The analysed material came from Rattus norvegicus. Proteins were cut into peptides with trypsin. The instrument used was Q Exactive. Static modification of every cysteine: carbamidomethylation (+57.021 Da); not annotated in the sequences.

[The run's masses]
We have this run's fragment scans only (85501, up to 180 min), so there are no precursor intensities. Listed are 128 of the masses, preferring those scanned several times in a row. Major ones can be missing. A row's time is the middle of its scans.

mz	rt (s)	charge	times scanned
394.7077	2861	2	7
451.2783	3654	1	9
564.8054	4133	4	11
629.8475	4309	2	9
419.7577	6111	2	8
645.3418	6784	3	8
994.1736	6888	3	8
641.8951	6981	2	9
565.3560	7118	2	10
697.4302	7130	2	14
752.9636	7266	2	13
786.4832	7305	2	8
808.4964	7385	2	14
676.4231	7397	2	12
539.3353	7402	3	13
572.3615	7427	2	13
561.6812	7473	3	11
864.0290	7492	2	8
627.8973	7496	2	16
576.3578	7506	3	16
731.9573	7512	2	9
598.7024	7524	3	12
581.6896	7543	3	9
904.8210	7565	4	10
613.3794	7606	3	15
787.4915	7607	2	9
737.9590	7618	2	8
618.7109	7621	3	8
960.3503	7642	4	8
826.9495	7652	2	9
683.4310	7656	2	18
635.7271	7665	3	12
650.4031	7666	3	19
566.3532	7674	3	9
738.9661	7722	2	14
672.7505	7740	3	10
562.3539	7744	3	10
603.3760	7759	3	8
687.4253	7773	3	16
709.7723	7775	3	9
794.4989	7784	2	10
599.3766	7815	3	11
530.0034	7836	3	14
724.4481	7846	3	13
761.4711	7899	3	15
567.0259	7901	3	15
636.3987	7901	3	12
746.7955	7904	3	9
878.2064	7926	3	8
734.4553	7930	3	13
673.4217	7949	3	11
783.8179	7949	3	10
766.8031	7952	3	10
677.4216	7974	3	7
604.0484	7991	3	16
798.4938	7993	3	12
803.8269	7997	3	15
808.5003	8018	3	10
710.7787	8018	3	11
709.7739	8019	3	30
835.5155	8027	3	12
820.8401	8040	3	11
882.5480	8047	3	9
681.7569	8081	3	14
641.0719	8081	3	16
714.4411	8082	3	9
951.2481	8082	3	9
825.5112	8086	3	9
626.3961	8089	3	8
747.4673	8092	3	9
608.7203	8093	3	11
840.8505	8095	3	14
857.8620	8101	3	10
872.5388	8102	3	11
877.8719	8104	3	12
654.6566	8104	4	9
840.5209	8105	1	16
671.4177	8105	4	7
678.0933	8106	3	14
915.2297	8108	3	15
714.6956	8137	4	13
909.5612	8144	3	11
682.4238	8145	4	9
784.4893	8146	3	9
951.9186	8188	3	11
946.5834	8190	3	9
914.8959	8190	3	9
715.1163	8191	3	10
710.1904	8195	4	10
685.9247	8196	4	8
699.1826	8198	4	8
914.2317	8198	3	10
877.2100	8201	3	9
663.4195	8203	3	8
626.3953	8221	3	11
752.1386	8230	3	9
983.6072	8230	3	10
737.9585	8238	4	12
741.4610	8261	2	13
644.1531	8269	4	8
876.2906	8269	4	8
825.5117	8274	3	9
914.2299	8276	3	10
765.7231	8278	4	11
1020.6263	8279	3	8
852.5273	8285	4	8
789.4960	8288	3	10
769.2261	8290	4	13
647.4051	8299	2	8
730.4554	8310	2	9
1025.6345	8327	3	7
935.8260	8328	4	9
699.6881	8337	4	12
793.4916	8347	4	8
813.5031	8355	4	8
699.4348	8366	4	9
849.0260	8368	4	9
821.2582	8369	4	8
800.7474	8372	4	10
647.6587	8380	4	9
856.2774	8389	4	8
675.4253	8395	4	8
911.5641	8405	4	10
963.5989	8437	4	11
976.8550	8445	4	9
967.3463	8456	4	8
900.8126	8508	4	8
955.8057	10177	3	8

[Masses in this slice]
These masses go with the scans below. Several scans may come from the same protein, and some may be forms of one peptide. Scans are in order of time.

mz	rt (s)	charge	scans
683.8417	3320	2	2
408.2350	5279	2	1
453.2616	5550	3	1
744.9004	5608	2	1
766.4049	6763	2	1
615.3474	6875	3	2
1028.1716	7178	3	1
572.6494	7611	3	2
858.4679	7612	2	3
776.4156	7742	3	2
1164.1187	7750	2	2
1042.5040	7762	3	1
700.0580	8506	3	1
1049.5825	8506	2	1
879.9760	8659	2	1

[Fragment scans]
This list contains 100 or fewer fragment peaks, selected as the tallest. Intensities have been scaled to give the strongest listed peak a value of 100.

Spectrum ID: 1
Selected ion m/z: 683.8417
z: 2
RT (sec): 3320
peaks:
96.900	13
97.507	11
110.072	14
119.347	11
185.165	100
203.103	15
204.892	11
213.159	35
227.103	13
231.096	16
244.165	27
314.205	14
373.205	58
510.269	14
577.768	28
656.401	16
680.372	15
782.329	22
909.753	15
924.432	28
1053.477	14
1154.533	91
Marked peaks: 185.165: a_2, 1154.533: y_10, 373.205: y_3, 213.159: b_2, 577.768: y_10^2, 924.432: y_8, 231.096: int(TE), 680.372: y_6, 203.103: int(TE-28), 1053.477: y_9, 510.269: y_4, 110.072: immonium H, 314.205: b_3, 227.103: int(PE)
Candidates, best first:
#1 VLTEDELGHPEK | strong, 90%

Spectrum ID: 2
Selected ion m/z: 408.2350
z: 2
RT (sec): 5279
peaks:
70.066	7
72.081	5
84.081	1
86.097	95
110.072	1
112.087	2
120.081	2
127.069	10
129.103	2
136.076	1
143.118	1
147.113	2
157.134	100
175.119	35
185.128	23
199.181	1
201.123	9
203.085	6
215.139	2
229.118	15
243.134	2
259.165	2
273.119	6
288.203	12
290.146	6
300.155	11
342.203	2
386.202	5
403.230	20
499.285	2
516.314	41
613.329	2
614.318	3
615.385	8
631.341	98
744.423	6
Marked peaks: 157.134: a_2, 631.341: y_5, 86.097: immonium L/I, 516.314: y_4, 175.119: y_1, 185.128: b_2, 403.230: y_3, 229.118: int(LD), 300.155: b_3, 201.123: int(LD-28), 273.119: y_2-17, 290.146: y_2, 744.423: y_6, 386.202: y_3-17, 614.318: y_5-17, 613.329: y_5-18, 342.203: int(LDL), 112.087: immonium R-17, 499.285: y_4-17
Candidates, best first:
#1 ALDLLDR | very strong, 98%

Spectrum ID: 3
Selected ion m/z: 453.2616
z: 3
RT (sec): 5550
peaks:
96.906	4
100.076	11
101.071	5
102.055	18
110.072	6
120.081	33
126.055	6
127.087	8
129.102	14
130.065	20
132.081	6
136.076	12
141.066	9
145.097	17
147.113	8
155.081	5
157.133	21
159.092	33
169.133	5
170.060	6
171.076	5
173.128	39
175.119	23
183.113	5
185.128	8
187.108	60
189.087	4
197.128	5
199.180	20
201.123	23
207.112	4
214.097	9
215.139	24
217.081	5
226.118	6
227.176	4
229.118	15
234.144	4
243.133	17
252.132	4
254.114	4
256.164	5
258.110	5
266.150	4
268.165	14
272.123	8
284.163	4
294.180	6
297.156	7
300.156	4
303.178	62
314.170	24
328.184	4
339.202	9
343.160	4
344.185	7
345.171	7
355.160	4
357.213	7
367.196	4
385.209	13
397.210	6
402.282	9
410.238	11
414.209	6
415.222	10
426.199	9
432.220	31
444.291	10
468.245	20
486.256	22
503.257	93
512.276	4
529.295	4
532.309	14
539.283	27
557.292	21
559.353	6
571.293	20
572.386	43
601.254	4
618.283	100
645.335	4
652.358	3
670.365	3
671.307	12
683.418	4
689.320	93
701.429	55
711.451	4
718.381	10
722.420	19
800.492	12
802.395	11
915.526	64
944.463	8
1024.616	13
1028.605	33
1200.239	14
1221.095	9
Marked peaks: 915.526: y_8, 701.429: y_6, 572.386: y_5, 1028.605: y_9, 102.055: a_1, 129.102: y_1-18, 800.492: y_7, 402.282: y_3, 147.113: y_1, 217.081: b_2, 189.087: a_2, 683.418: y_6-18
Candidates, best first:
#1 ESIIDVEGIVRK | very strong, 99%
Looks chimeric with: ATLEAAIADAEQR/3 at m/z 453.57, with 175.119: y_1, 303.178: y_2, 432.220: y_3, 486.256: b_5, 503.257: y_4, 557.292: b_6, 618.283: y_5, 689.320: y_6

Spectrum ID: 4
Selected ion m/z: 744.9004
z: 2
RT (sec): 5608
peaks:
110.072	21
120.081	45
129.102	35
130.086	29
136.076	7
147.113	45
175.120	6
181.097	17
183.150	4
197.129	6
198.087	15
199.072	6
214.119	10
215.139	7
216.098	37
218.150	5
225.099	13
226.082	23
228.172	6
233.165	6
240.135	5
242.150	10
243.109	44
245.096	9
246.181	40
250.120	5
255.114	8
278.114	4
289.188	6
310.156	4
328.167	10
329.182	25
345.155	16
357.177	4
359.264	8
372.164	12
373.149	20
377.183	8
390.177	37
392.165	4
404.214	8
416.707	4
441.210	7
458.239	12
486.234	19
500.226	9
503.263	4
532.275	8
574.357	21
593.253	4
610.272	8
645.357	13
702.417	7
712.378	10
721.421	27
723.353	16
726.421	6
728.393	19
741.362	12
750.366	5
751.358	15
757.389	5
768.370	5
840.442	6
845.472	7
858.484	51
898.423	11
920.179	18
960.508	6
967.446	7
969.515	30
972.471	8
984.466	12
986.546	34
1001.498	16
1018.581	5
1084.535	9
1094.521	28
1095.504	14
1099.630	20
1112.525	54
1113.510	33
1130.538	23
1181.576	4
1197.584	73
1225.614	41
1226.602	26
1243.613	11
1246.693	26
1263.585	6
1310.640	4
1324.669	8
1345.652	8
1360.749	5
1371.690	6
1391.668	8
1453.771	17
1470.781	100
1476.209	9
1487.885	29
Marked peaks: 1112.525: b_9-18, 858.484: y_7, 120.081: immonium F, 147.113: y_1, 243.109: b_2, 1225.614: b_10-18, 246.181: y_2, 390.177: b_3, 216.098: int(SQ), 129.102: y_1-18, 986.546: y_8, 1113.510: b_9-17, 969.515: y_8-17, 130.086: y_1-17, 721.421: y_6, 1246.693: y_10, 1226.602: b_10-17, 329.182: int(SQI), 226.082: b_2-17, 1130.538: b_9, 574.357: y_5, 110.072: immonium H, 1099.630: y_9, 373.149: b_3-17, 486.234: b_4-17, 198.087: int(SQ-18), 751.358: b_6-17, 225.099: b_2-18, 984.466: b_8-18, 372.164: b_3-18, 1243.613: b_10, 898.423: b_7-17, 242.150: int(IQ), 500.226: int(QHFS), 1324.669: b_11-18, 359.264: y_3, 228.172: y_2-18, 750.366: b_6-18, 1360.749: y_11, 768.370: b_6, 503.263: b_4
Candidates, best first:
#1 QNFIQHFSQIVK | very strong, 99%
Looks chimeric with: M[+15.9949]PFPVNHGASSEDSLLQDAAK/3 at m/z 744.02, with 218.150: y_2, 245.096: b_2, 289.188: y_3, 392.165: b_3, 404.214: y_4, 532.275: y_5, 645.357: y_6, 845.472: y_8, 967.446: b_9, 1391.668: y_14

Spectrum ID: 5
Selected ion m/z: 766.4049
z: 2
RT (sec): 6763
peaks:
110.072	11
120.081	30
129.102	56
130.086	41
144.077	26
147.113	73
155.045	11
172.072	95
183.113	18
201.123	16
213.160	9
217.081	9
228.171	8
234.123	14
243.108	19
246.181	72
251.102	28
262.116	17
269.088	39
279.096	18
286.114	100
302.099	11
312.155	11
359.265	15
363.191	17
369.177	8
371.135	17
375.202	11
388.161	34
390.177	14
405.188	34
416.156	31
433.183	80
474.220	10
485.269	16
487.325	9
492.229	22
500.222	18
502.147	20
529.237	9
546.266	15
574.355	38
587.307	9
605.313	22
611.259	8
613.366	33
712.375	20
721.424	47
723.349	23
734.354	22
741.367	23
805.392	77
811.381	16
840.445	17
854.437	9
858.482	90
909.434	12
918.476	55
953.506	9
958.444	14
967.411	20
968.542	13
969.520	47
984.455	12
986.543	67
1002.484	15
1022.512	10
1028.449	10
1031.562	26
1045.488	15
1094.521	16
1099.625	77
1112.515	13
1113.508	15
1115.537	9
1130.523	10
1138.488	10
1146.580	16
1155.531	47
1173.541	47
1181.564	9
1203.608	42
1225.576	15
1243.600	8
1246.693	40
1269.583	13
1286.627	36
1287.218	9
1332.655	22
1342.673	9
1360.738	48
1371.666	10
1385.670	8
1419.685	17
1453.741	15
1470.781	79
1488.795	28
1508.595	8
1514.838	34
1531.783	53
Compared with scan 4, this peptide measures about 43.01 Da heavier. The peaks in common include that scan's y_3, y_5, y_6, y_7, y_8, y_9, y_10 and y_11. Shifted by that mass: that scan's b_2 to 286.114, b_3 to 433.183, b_4 to 546.266, b_6 to 811.381, b_9 to 1173.541.
Marked peaks: 286.114: b_2, 172.072: b_1, 858.482: y_7, 433.183: b_3, 1099.625: y_9, 147.113: y_1, 246.181: y_2, 986.543: y_8, 129.102: y_1-18, 1360.738: y_11, 1155.531: b_9-18, 721.424: y_6, 969.520: y_8-17, 1173.541: b_9, 130.086: y_1-17, 1246.693: y_10, 269.088: b_2-17, 574.355: y_5, 1286.627: b_10, 405.188: a_3, 416.156: b_3-17, 120.081: immonium F, 144.077: a_1, 500.222: int(QHFS), 262.116: int(NF), 811.381: b_6, 546.266: b_4, 1045.488: b_8, 359.265: y_3, 234.123: int(NF-28), 958.444: b_7, 110.072: immonium H, 375.202: int(NFI), 1028.449: b_8-17, 487.325: y_4, 529.237: b_4-17, 213.160: int(IV), 228.171: y_2-18
Candidates, best first:
#1 [+43.0058]-QNFIQHFSQIVK | strong, 90%

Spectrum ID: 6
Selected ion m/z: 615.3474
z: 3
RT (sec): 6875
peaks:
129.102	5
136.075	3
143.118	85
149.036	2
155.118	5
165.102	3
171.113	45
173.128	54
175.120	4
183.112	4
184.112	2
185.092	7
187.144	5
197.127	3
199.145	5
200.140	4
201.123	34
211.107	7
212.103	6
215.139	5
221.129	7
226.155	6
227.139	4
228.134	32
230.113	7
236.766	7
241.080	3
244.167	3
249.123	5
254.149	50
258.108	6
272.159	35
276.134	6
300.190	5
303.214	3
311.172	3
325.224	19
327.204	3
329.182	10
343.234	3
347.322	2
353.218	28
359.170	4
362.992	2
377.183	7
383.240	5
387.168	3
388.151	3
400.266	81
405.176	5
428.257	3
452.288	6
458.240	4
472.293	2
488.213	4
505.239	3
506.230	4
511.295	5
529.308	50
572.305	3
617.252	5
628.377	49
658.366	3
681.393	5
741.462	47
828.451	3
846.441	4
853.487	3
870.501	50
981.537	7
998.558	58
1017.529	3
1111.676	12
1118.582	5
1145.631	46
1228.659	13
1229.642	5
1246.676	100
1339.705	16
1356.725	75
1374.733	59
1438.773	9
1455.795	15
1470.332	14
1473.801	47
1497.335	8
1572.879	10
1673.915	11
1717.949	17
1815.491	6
Marked peaks: 1246.676: y_10, 143.118: a_2, 400.266: y_3, 1356.725: y_11-18, 1374.733: y_11, 998.558: y_8, 173.128: int(TV-28), 870.501: y_7, 529.308: y_4, 254.149: b_3-18, 628.377: y_5, 1473.801: y_12, 741.462: y_6, 1145.631: y_9, 171.113: b_2, 272.159: b_3, 201.123: int(TV), 228.134: int(VQ), 353.218: b_4-18, 1455.795: y_12-18, 1228.659: y_10-18, 1673.915: y_14, 329.182: int(VQT), 1572.879: y_13, 221.129: int(TF-28), 981.537: y_8-17, 377.183: int(QTF), 230.113: int(QT), 258.108: int(QE), 276.134: int(FQ), 452.288: b_5-18, 212.103: int(QT-18), 129.102: y_1-18, 215.139: int(LT), 249.123: int(TF), 511.295: y_4-18, 199.145: int(VV), 405.176: int(FQE), 300.190: int(TVV), 681.393: b_7-18, 187.144: int(LT-28), 1229.642: y_10-17, 383.240: y_3-17, 183.112: int(TV-18), 200.140: int(VQ-28), 359.170: int(QTF-18), 303.214: y_2, 505.239: int(QTFQ), 387.168: int(FQE-18), 244.167: a_3, 311.172: int(VQT-18), 327.204: int(VVQ), 828.451: b_8-18, 197.127: int(LT-18)
Candidates, best first:
#1 GLTVVQTFQELVEPRK | very strong, 99%

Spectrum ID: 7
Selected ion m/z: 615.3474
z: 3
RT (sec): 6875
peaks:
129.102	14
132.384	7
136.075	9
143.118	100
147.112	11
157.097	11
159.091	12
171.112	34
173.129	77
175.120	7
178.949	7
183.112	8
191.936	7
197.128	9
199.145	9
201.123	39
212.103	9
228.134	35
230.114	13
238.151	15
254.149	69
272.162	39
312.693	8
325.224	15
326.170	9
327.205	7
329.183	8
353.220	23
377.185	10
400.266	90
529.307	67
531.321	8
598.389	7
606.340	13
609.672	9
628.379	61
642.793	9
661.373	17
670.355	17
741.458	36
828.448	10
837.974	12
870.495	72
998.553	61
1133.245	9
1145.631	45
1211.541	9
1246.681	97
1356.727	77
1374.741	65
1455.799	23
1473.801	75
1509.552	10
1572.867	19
Same precursor as scan 6 and at about the same time. Recurring here: that scan's y_6, y_7, y_8, y_9, y_10, y_11, y_12 and y_13.
Marked peaks: 143.118: a_2, 1246.681: y_10, 400.266: y_3, 1356.727: y_11-18, 173.129: int(TV-28), 1473.801: y_12, 870.495: y_7, 254.149: b_3-18, 529.307: y_4, 1374.741: y_11, 628.379: y_5, 998.553: y_8, 1145.631: y_9, 272.162: b_3, 201.123: int(TV), 741.458: y_6, 228.134: int(VQ), 171.112: b_2, 1455.799: y_12-18, 353.220: b_4-18, 1572.867: y_13, 129.102: y_1-18, 230.114: int(QT), 147.112: y_1, 828.448: b_8-18, 212.103: int(QT-18), 326.170: int(VEP), 609.672: parent-17^3, 199.145: int(VV), 183.112: int(TV-18), 329.183: int(VQT)
Candidates, best first:
#1 GLTVVQTFQELVEPRK | very strong, 99%

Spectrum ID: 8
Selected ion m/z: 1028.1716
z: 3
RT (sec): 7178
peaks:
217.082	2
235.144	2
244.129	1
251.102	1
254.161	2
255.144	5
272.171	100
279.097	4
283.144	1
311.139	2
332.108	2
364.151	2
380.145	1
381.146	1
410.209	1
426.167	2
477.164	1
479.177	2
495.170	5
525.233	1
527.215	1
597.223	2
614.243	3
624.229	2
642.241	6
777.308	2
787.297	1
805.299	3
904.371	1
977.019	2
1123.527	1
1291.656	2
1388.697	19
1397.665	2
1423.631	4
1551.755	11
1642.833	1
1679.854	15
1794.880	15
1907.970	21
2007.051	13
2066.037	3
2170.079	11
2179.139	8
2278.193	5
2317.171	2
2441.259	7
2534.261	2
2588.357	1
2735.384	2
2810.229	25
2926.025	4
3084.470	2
Marked peaks: 272.171: y_2, 2179.139: y_18, 2441.259: y_20, 642.241: b_5, 2278.193: y_19, 495.170: b_4, 255.144: y_2-17, 279.097: b_2, 1423.631: b_11, 2066.037: y_17, 805.299: b_6, 614.243: a_5, 479.177: int(DTDF), 364.151: int(TDF), 624.229: b_5-18, 311.139: int(FY), 426.167: int(DFY), 777.308: a_6, 1397.665: b_23-17^2, 217.082: int(DT), 332.108: int(DTD), 254.161: y_2-18, 2588.357: y_21, 283.144: int(FY-28), 251.102: a_2, 477.164: b_4-18, 1123.527: y_9, 904.371: b_7, 1642.833: y_14-17, 527.215: int(TDFY), 244.129: int(DK), 787.297: b_6-18, 410.209: int(FYV), 380.145: b_3, 525.233: int(DFYV)
Candidates, best first:
#1 YDTDFYVLDKYPLAVRPFYTMPDPR | strong, 90%

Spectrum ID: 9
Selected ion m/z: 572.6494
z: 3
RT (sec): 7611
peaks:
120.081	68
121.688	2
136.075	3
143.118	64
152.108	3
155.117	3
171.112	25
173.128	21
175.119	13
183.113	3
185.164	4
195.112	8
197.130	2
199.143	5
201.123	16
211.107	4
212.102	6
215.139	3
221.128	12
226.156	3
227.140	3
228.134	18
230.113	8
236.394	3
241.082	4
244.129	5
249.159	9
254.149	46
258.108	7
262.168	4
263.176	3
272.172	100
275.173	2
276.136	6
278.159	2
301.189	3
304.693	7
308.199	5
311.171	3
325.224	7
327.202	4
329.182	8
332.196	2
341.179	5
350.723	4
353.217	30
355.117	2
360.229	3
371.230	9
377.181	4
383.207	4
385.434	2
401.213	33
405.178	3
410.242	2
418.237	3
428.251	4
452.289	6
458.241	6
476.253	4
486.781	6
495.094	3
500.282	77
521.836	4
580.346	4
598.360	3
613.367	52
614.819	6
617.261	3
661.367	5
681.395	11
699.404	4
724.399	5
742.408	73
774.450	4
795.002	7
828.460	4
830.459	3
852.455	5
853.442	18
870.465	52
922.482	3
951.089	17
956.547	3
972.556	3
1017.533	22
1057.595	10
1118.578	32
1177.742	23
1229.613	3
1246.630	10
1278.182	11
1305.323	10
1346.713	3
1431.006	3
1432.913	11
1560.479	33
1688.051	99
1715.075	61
Against scan 6, the neutral mass is about 128.09 Da lighter. Shared peaks include that scan's b_2. Shifted by that mass: scan 6's y_2 to 175.119 (y_1 here), y_3 to 272.172 (y_2 here), y_4 to 401.213 (y_3 here), y_5 to 500.282 (y_4 here), y_6 to 613.367 (y_5 here).
Marked peaks: 272.172: y_2, 500.282: y_4, 742.408: y_6, 120.081: immonium F, 143.118: a_2, 613.367: y_5, 870.465: y_7, 254.149: b_3-18, 401.213: y_3, 1118.578: y_9, 353.217: b_4-18, 171.112: b_2, 1017.533: y_8, 173.128: int(TV-28), 853.442: y_7-17, 228.134: int(VQ), 201.123: int(TV), 175.119: y_1, 681.395: b_7-18, 1246.630: y_10, 371.230: b_4, 329.182: int(VQT), 230.113: int(QT), 258.108: int(QE), 614.819: y_10-18^2, 212.102: int(QT-18), 452.289: b_5-18, 276.136: int(FQ), 199.143: int(VV), 724.399: y_6-18, 852.455: y_7-18, 377.181: int(QTF), 580.346: b_6-18, 428.251: int(TVVQ), 383.207: y_3-18, 327.202: int(VVQ), 699.404: b_7, 476.253: int(VQTF), 828.460: b_8-18, 405.178: int(FQE), 598.360: b_6, 1229.613: y_10-17, 311.171: int(VQT-18), 183.113: int(TV-18), 215.139: int(LT), 197.130: int(LT-18)
Candidates, best first:
#1 GLTVVQTFQELVEPR | very strong, 99%

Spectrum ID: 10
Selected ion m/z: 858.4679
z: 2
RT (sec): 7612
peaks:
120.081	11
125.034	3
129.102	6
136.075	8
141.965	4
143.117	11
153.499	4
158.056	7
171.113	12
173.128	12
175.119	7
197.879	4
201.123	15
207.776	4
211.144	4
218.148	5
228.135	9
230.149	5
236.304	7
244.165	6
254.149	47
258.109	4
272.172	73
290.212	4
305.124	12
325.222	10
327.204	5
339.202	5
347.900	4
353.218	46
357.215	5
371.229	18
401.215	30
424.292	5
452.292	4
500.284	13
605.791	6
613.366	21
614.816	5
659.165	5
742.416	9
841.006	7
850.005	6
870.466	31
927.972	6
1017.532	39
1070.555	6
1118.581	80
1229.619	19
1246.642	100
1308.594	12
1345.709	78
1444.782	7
The same neutral mass as scan 9, at another charge and at about the same time. The peaks in common include that scan's y_3, y_4, y_5, y_6, y_7, y_8, y_9 and y_10.
Marked peaks: 1246.642: y_10, 1118.581: y_9, 1345.709: y_11, 272.172: y_2, 254.149: b_3-18, 353.218: b_4-18, 1017.532: y_8, 870.466: y_7, 401.215: y_3, 613.366: y_5, 1229.619: y_10-17, 371.229: b_4, 201.123: int(TV), 500.284: y_4, 173.128: int(TV-28), 171.113: b_2, 143.117: a_2, 120.081: immonium F, 742.416: y_6, 228.135: int(VQ), 175.119: y_1, 1444.782: b_13, 244.165: a_3, 614.816: y_10-18^2, 327.204: int(VVQ), 452.292: b_5-18, 258.109: int(QE)
Candidates, best first:
#1 GLTVVQTFQELVEPR | very strong, 99%

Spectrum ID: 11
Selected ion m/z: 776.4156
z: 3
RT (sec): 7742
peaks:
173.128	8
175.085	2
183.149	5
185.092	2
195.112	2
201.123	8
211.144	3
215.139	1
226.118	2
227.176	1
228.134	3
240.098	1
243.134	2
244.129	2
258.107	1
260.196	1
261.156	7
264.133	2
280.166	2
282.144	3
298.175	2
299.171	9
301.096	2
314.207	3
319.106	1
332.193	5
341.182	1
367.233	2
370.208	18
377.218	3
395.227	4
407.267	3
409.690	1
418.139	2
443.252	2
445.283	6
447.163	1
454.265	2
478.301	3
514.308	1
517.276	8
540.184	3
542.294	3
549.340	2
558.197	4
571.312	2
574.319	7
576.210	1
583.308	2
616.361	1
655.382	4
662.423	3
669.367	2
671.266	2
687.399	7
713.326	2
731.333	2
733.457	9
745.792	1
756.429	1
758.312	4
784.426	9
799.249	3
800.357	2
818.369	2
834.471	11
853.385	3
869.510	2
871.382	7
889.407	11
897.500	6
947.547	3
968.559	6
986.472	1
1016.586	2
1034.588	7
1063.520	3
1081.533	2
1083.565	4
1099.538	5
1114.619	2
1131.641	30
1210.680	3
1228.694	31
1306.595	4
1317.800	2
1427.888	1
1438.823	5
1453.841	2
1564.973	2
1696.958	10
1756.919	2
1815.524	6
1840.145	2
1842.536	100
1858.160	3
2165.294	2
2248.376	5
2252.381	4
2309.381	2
Marked peaks: 1228.694: y_11, 1131.641: y_10, 834.471: y_7, 889.407: b_8, 299.171: int(LAN), 173.128: a_2, 201.123: b_2, 687.399: y_6, 1034.588: y_9, 261.156: y_2, 574.319: y_5, 445.283: y_4, 1438.823: y_13, 1099.538: b_10, 332.193: y_3, 395.227: int(LPPS), 655.382: int(PPSIFL), 314.207: b_3, 1210.680: y_11-18, 947.547: y_8, 282.144: int(PPS), 542.294: int(PPSIF), 571.312: b_5, 298.175: int(PSI), 1081.533: b_10-18, 1114.619: y_10-17, 1756.919: y_16, 443.252: b_4, 713.326: b_6-18, 244.129: y_2-17, 280.166: int(PSI-18), 731.333: b_6, 264.133: int(PPS-18), 301.096: int(CSA-18), 800.357: b_7-18, 1016.586: y_9-18, 418.139: int(EQC), 818.369: b_7, 319.106: int(CSA), 447.163: int(QCSA), 986.472: b_9
Candidates, best first:
#1 SLIEQCSAPLPPSIFLELANK | very strong, 99%

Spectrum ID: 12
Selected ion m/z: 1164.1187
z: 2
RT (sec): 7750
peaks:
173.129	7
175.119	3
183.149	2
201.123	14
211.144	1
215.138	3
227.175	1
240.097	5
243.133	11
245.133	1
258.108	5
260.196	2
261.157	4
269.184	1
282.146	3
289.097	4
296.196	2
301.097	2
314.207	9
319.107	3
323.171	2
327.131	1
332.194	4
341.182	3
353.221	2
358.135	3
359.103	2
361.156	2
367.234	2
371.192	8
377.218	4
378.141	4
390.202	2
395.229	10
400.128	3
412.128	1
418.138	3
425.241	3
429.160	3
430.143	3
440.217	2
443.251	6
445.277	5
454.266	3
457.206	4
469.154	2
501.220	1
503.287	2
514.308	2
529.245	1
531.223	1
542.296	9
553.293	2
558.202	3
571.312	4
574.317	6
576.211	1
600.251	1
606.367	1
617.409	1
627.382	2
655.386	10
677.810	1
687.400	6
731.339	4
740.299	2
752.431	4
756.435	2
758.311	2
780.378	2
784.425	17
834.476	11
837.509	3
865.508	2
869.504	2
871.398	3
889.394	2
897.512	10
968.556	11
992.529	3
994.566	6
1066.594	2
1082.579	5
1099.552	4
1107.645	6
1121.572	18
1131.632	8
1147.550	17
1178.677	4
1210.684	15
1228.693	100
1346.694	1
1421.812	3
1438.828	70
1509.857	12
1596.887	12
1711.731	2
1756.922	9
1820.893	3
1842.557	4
The same neutral mass as scan 11, in a different charge state and at about the same time. Shared peaks include that scan's y_4, y_5, y_6, y_7, y_10, y_11, y_13 and y_16.
Marked peaks: 1228.693: y_11, 1438.828: y_13, 1210.684: y_11-18, 201.123: b_2, 1596.887: y_15, 1509.857: y_14, 834.476: y_7, 243.133: int(IE), 395.229: int(LPPS), 314.207: b_3, 1756.922: y_16, 542.296: int(PPSIF), 1131.632: y_10, 371.192: int(IEQ), 173.129: a_2, 574.317: y_5, 443.251: b_4, 687.400: y_6, 445.277: y_4, 240.097: int(EQ-18), 258.108: int(EQ), 1099.552: b_10, 261.157: y_2, 332.194: y_3, 731.339: b_6, 289.097: int(QC), 571.312: b_5, 282.146: int(PPS), 871.398: b_8-18, 1421.812: y_13-17, 400.128: int(EQC-18), 319.107: int(CSA), 215.138: int(IE-28), 425.241: b_4-18, 418.138: int(EQC), 296.196: b_3-18, 503.287: int(IFLE), 390.202: int(FLE), 183.149: int(PL-28), 889.394: b_8, 301.097: int(CSA-18), 553.293: b_5-18, 211.144: int(PL), 531.223: int(IEQC), 227.175: int(LI)
Candidates, best first:
#1 SLIEQCSAPLPPSIFLELANK | very strong, 99%

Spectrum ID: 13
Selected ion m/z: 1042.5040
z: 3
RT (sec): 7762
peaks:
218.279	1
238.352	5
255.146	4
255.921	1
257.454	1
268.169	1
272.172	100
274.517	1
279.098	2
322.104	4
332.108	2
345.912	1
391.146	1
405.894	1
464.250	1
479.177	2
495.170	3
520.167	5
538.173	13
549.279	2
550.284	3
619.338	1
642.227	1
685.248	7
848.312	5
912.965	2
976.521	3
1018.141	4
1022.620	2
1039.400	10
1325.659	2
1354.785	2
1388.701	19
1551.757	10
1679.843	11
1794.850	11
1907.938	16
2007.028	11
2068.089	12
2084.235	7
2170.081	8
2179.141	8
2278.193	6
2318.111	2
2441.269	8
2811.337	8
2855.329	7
Marked peaks: 272.172: y_2, 2179.141: y_18, 2441.269: y_20, 685.248: b_5, 2278.193: y_19, 848.312: b_6, 520.167: b_4-18, 322.104: b_2, 255.146: y_2-17, 332.108: int(DTD), 479.177: int(DTDF)
Candidates, best first:
#1 [+43.0058]-YDTDFYVLDKYPLAVRPFYTMPDPR | weak, 40%

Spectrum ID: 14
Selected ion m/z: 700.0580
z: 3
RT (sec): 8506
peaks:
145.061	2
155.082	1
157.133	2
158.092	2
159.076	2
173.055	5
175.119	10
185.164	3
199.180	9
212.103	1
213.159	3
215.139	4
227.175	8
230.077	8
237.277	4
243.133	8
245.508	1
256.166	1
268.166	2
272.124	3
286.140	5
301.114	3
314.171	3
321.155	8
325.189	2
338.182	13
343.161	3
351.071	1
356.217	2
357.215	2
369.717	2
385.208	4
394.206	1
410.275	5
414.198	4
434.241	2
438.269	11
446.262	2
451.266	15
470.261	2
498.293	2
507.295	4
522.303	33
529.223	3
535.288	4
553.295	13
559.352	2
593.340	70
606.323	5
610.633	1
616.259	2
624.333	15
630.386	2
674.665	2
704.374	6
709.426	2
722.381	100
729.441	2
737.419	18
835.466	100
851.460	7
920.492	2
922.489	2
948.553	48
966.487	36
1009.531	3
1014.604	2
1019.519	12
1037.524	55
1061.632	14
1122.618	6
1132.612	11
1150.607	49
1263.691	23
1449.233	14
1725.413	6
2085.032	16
Marked peaks: 835.466: y_7, 722.381: y_6, 593.340: y_5, 1037.524: b_11, 1150.607: b_12, 948.553: y_8, 966.487: b_10, 522.303: y_4, 1263.691: b_13, 737.419: b_8, 451.266: y_3, 624.333: b_7, 1061.632: y_9, 553.295: b_6, 338.182: y_2, 1019.519: b_11-18, 438.269: b_5, 175.119: y_1, 199.180: int(LL-28), 243.133: int(LE), 227.175: int(LL), 321.155: y_2-17, 230.077: int(ND), 851.460: b_9, 1122.618: a_12, 704.374: y_6-18, 286.140: int(GLD), 606.323: b_7-18, 410.275: a_5, 535.288: b_6-18, 385.208: int(LEAA), 414.198: int(DAIN), 215.139: int(LE-28), 314.171: int(LEA), 272.124: int(EAA), 1009.531: a_11, 301.114: int(NDA), 343.161: int(IND), 158.092: y_1-17, 434.241: y_3-17, 268.166: b_3, 709.426: a_8, 356.217: int(LLE), 325.189: b_4, 256.166: int(AAI), 155.082: b_2
Candidates, best first:
#1 PGIGLDAINDALLLEAAIYR | very strong, 99%

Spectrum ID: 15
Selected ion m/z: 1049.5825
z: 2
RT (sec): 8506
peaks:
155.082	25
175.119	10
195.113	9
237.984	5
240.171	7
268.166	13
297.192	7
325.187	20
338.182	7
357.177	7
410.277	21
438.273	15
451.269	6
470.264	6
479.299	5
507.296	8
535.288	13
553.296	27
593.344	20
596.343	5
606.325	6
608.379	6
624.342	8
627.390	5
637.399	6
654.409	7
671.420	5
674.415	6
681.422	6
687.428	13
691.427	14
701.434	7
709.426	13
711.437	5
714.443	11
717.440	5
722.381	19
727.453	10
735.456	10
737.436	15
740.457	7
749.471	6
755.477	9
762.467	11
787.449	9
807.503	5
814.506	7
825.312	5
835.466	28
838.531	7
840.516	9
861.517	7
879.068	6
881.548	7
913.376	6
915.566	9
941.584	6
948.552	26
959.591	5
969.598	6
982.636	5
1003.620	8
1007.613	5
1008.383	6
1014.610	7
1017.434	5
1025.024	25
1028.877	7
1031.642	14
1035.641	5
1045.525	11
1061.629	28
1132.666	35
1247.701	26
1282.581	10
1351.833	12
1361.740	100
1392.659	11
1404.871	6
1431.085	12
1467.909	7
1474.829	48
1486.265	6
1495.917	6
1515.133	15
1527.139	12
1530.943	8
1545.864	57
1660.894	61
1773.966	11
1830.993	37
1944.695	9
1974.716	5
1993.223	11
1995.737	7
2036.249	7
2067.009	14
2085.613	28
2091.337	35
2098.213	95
Same neutral mass as scan 14, in a different charge state and at about the same time. Recurring here: that scan's y_1, y_2, y_3, y_5, y_6, y_7, y_8 and y_9.
Marked peaks: 1361.740: y_12, 1660.894: y_15, 1545.864: y_14, 1474.829: y_13, 1830.993: y_17, 1132.666: y_10, 1061.629: y_9, 835.466: y_7, 553.296: b_6, 948.552: y_8, 1247.701: y_11, 155.082: b_2, 410.277: a_5, 325.187: b_4, 593.344: y_5, 722.381: y_6, 438.273: b_5, 268.166: b_3, 535.288: b_6-18, 1773.966: y_16, 175.119: y_1, 624.342: b_7, 338.182: y_2, 357.177: int(GLDA), 297.192: a_4, 240.171: a_3, 606.325: b_7-18, 451.269: y_3, 596.343: a_7
Candidates, best first:
#1 PGIGLDAINDALLLEAAIYR | very strong, 99%

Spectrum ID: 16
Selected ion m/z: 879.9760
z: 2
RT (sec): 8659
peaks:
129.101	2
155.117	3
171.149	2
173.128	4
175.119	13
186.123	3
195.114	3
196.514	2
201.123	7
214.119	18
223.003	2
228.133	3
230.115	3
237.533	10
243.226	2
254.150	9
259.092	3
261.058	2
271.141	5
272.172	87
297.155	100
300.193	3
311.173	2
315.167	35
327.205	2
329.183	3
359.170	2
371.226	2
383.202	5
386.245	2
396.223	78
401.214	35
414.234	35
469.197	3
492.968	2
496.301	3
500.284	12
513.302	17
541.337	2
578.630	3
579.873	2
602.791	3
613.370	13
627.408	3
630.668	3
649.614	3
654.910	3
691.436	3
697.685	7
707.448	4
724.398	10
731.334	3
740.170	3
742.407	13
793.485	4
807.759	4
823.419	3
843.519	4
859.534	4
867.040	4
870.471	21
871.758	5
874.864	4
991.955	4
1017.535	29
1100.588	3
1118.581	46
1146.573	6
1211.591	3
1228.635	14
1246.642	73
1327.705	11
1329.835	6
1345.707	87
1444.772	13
Against scan 9, this peptide measures about 43.01 Da heavier. Recurring here: scan 9's y_1, y_2, y_3, y_4, y_5, y_7, y_9 and y_10. Moved by the same mass: scan 9's b_2 to 214.119, b_4 to 414.234, b_7 to 742.407.
Marked peaks: 297.155: b_3-18, 272.172: y_2, 1345.707: y_11, 396.223: b_4-18, 1246.642: y_10, 1118.581: y_9, 401.214: y_3, 414.234: b_4, 315.167: b_3, 1017.535: b_9, 870.471: y_7, 214.119: b_2, 513.302: b_5, 1228.635: y_10-18, 613.370: y_5, 742.407: b_7, 1444.772: y_12, 175.119: y_1, 500.284: y_4, 1327.705: y_11-18, 724.398: b_7-18, 201.123: int(TV), 1146.573: b_10, 383.202: y_3-18, 173.128: int(TV-28), 329.183: int(VQT), 186.123: a_2, 1100.588: y_9-18, 228.133: int(VQ), 300.193: int(TVV), 230.115: int(QT), 311.173: int(VQT-18), 327.205: int(VVQ)
Candidates, best first:
#1 [+43.0058]-GLTVVQTFQELVEPR | strong, 85%

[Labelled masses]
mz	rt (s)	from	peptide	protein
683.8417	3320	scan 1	VLTEDELGHPEK	Fdps
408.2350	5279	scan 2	ALDLLDR	Mapk3 (or a close relative)
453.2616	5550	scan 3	ESIIDVEGIVRK	Dars1
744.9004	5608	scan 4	QNFIQHFSQIVK	Fdps
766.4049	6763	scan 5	[+43.0058]-QNFIQHFSQIVK	Fdps
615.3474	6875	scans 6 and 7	GLTVVQTFQELVEPRK	Fdps
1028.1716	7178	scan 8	YDTDFYVLDKYPLAVRPFYTMPDPR	Dars1
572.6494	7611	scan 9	GLTVVQTFQELVEPR	Fdps
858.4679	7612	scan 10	GLTVVQTFQELVEPR	Fdps
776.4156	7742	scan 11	SLIEQCSAPLPPSIFLELANK	Fdps
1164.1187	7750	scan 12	SLIEQCSAPLPPSIFLELANK	Fdps
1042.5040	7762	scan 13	[+43.0058]-YDTDFYVLDKYPLAVRPFYTMPDPR (only a guess)	Dars1, if the peptide is right
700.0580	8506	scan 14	PGIGLDAINDALLLEAAIYR	Fdps
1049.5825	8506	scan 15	PGIGLDAINDALLLEAAIYR	Fdps
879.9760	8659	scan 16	[+43.0058]-GLTVVQTFQELVEPR	Fdps

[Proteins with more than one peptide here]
- Scans 1, 4, 5, 6, 7, 9, 10, 11, 12, 14, 15 and 16: 6 peptides of Farnesyl pyrophosphate synthase (Fdps, P05369). These scans cover residues 15-38, 61-76, 122-141 and 327-347 of its 353 residues.
- Scans 3 and 8: 2 peptides of Aspartate--tRNA ligase, cytoplasmic (Dars1, P15178). These scans cover residues 111-122 and 384-408 of its 501 residues. Scan 13 may belong here too.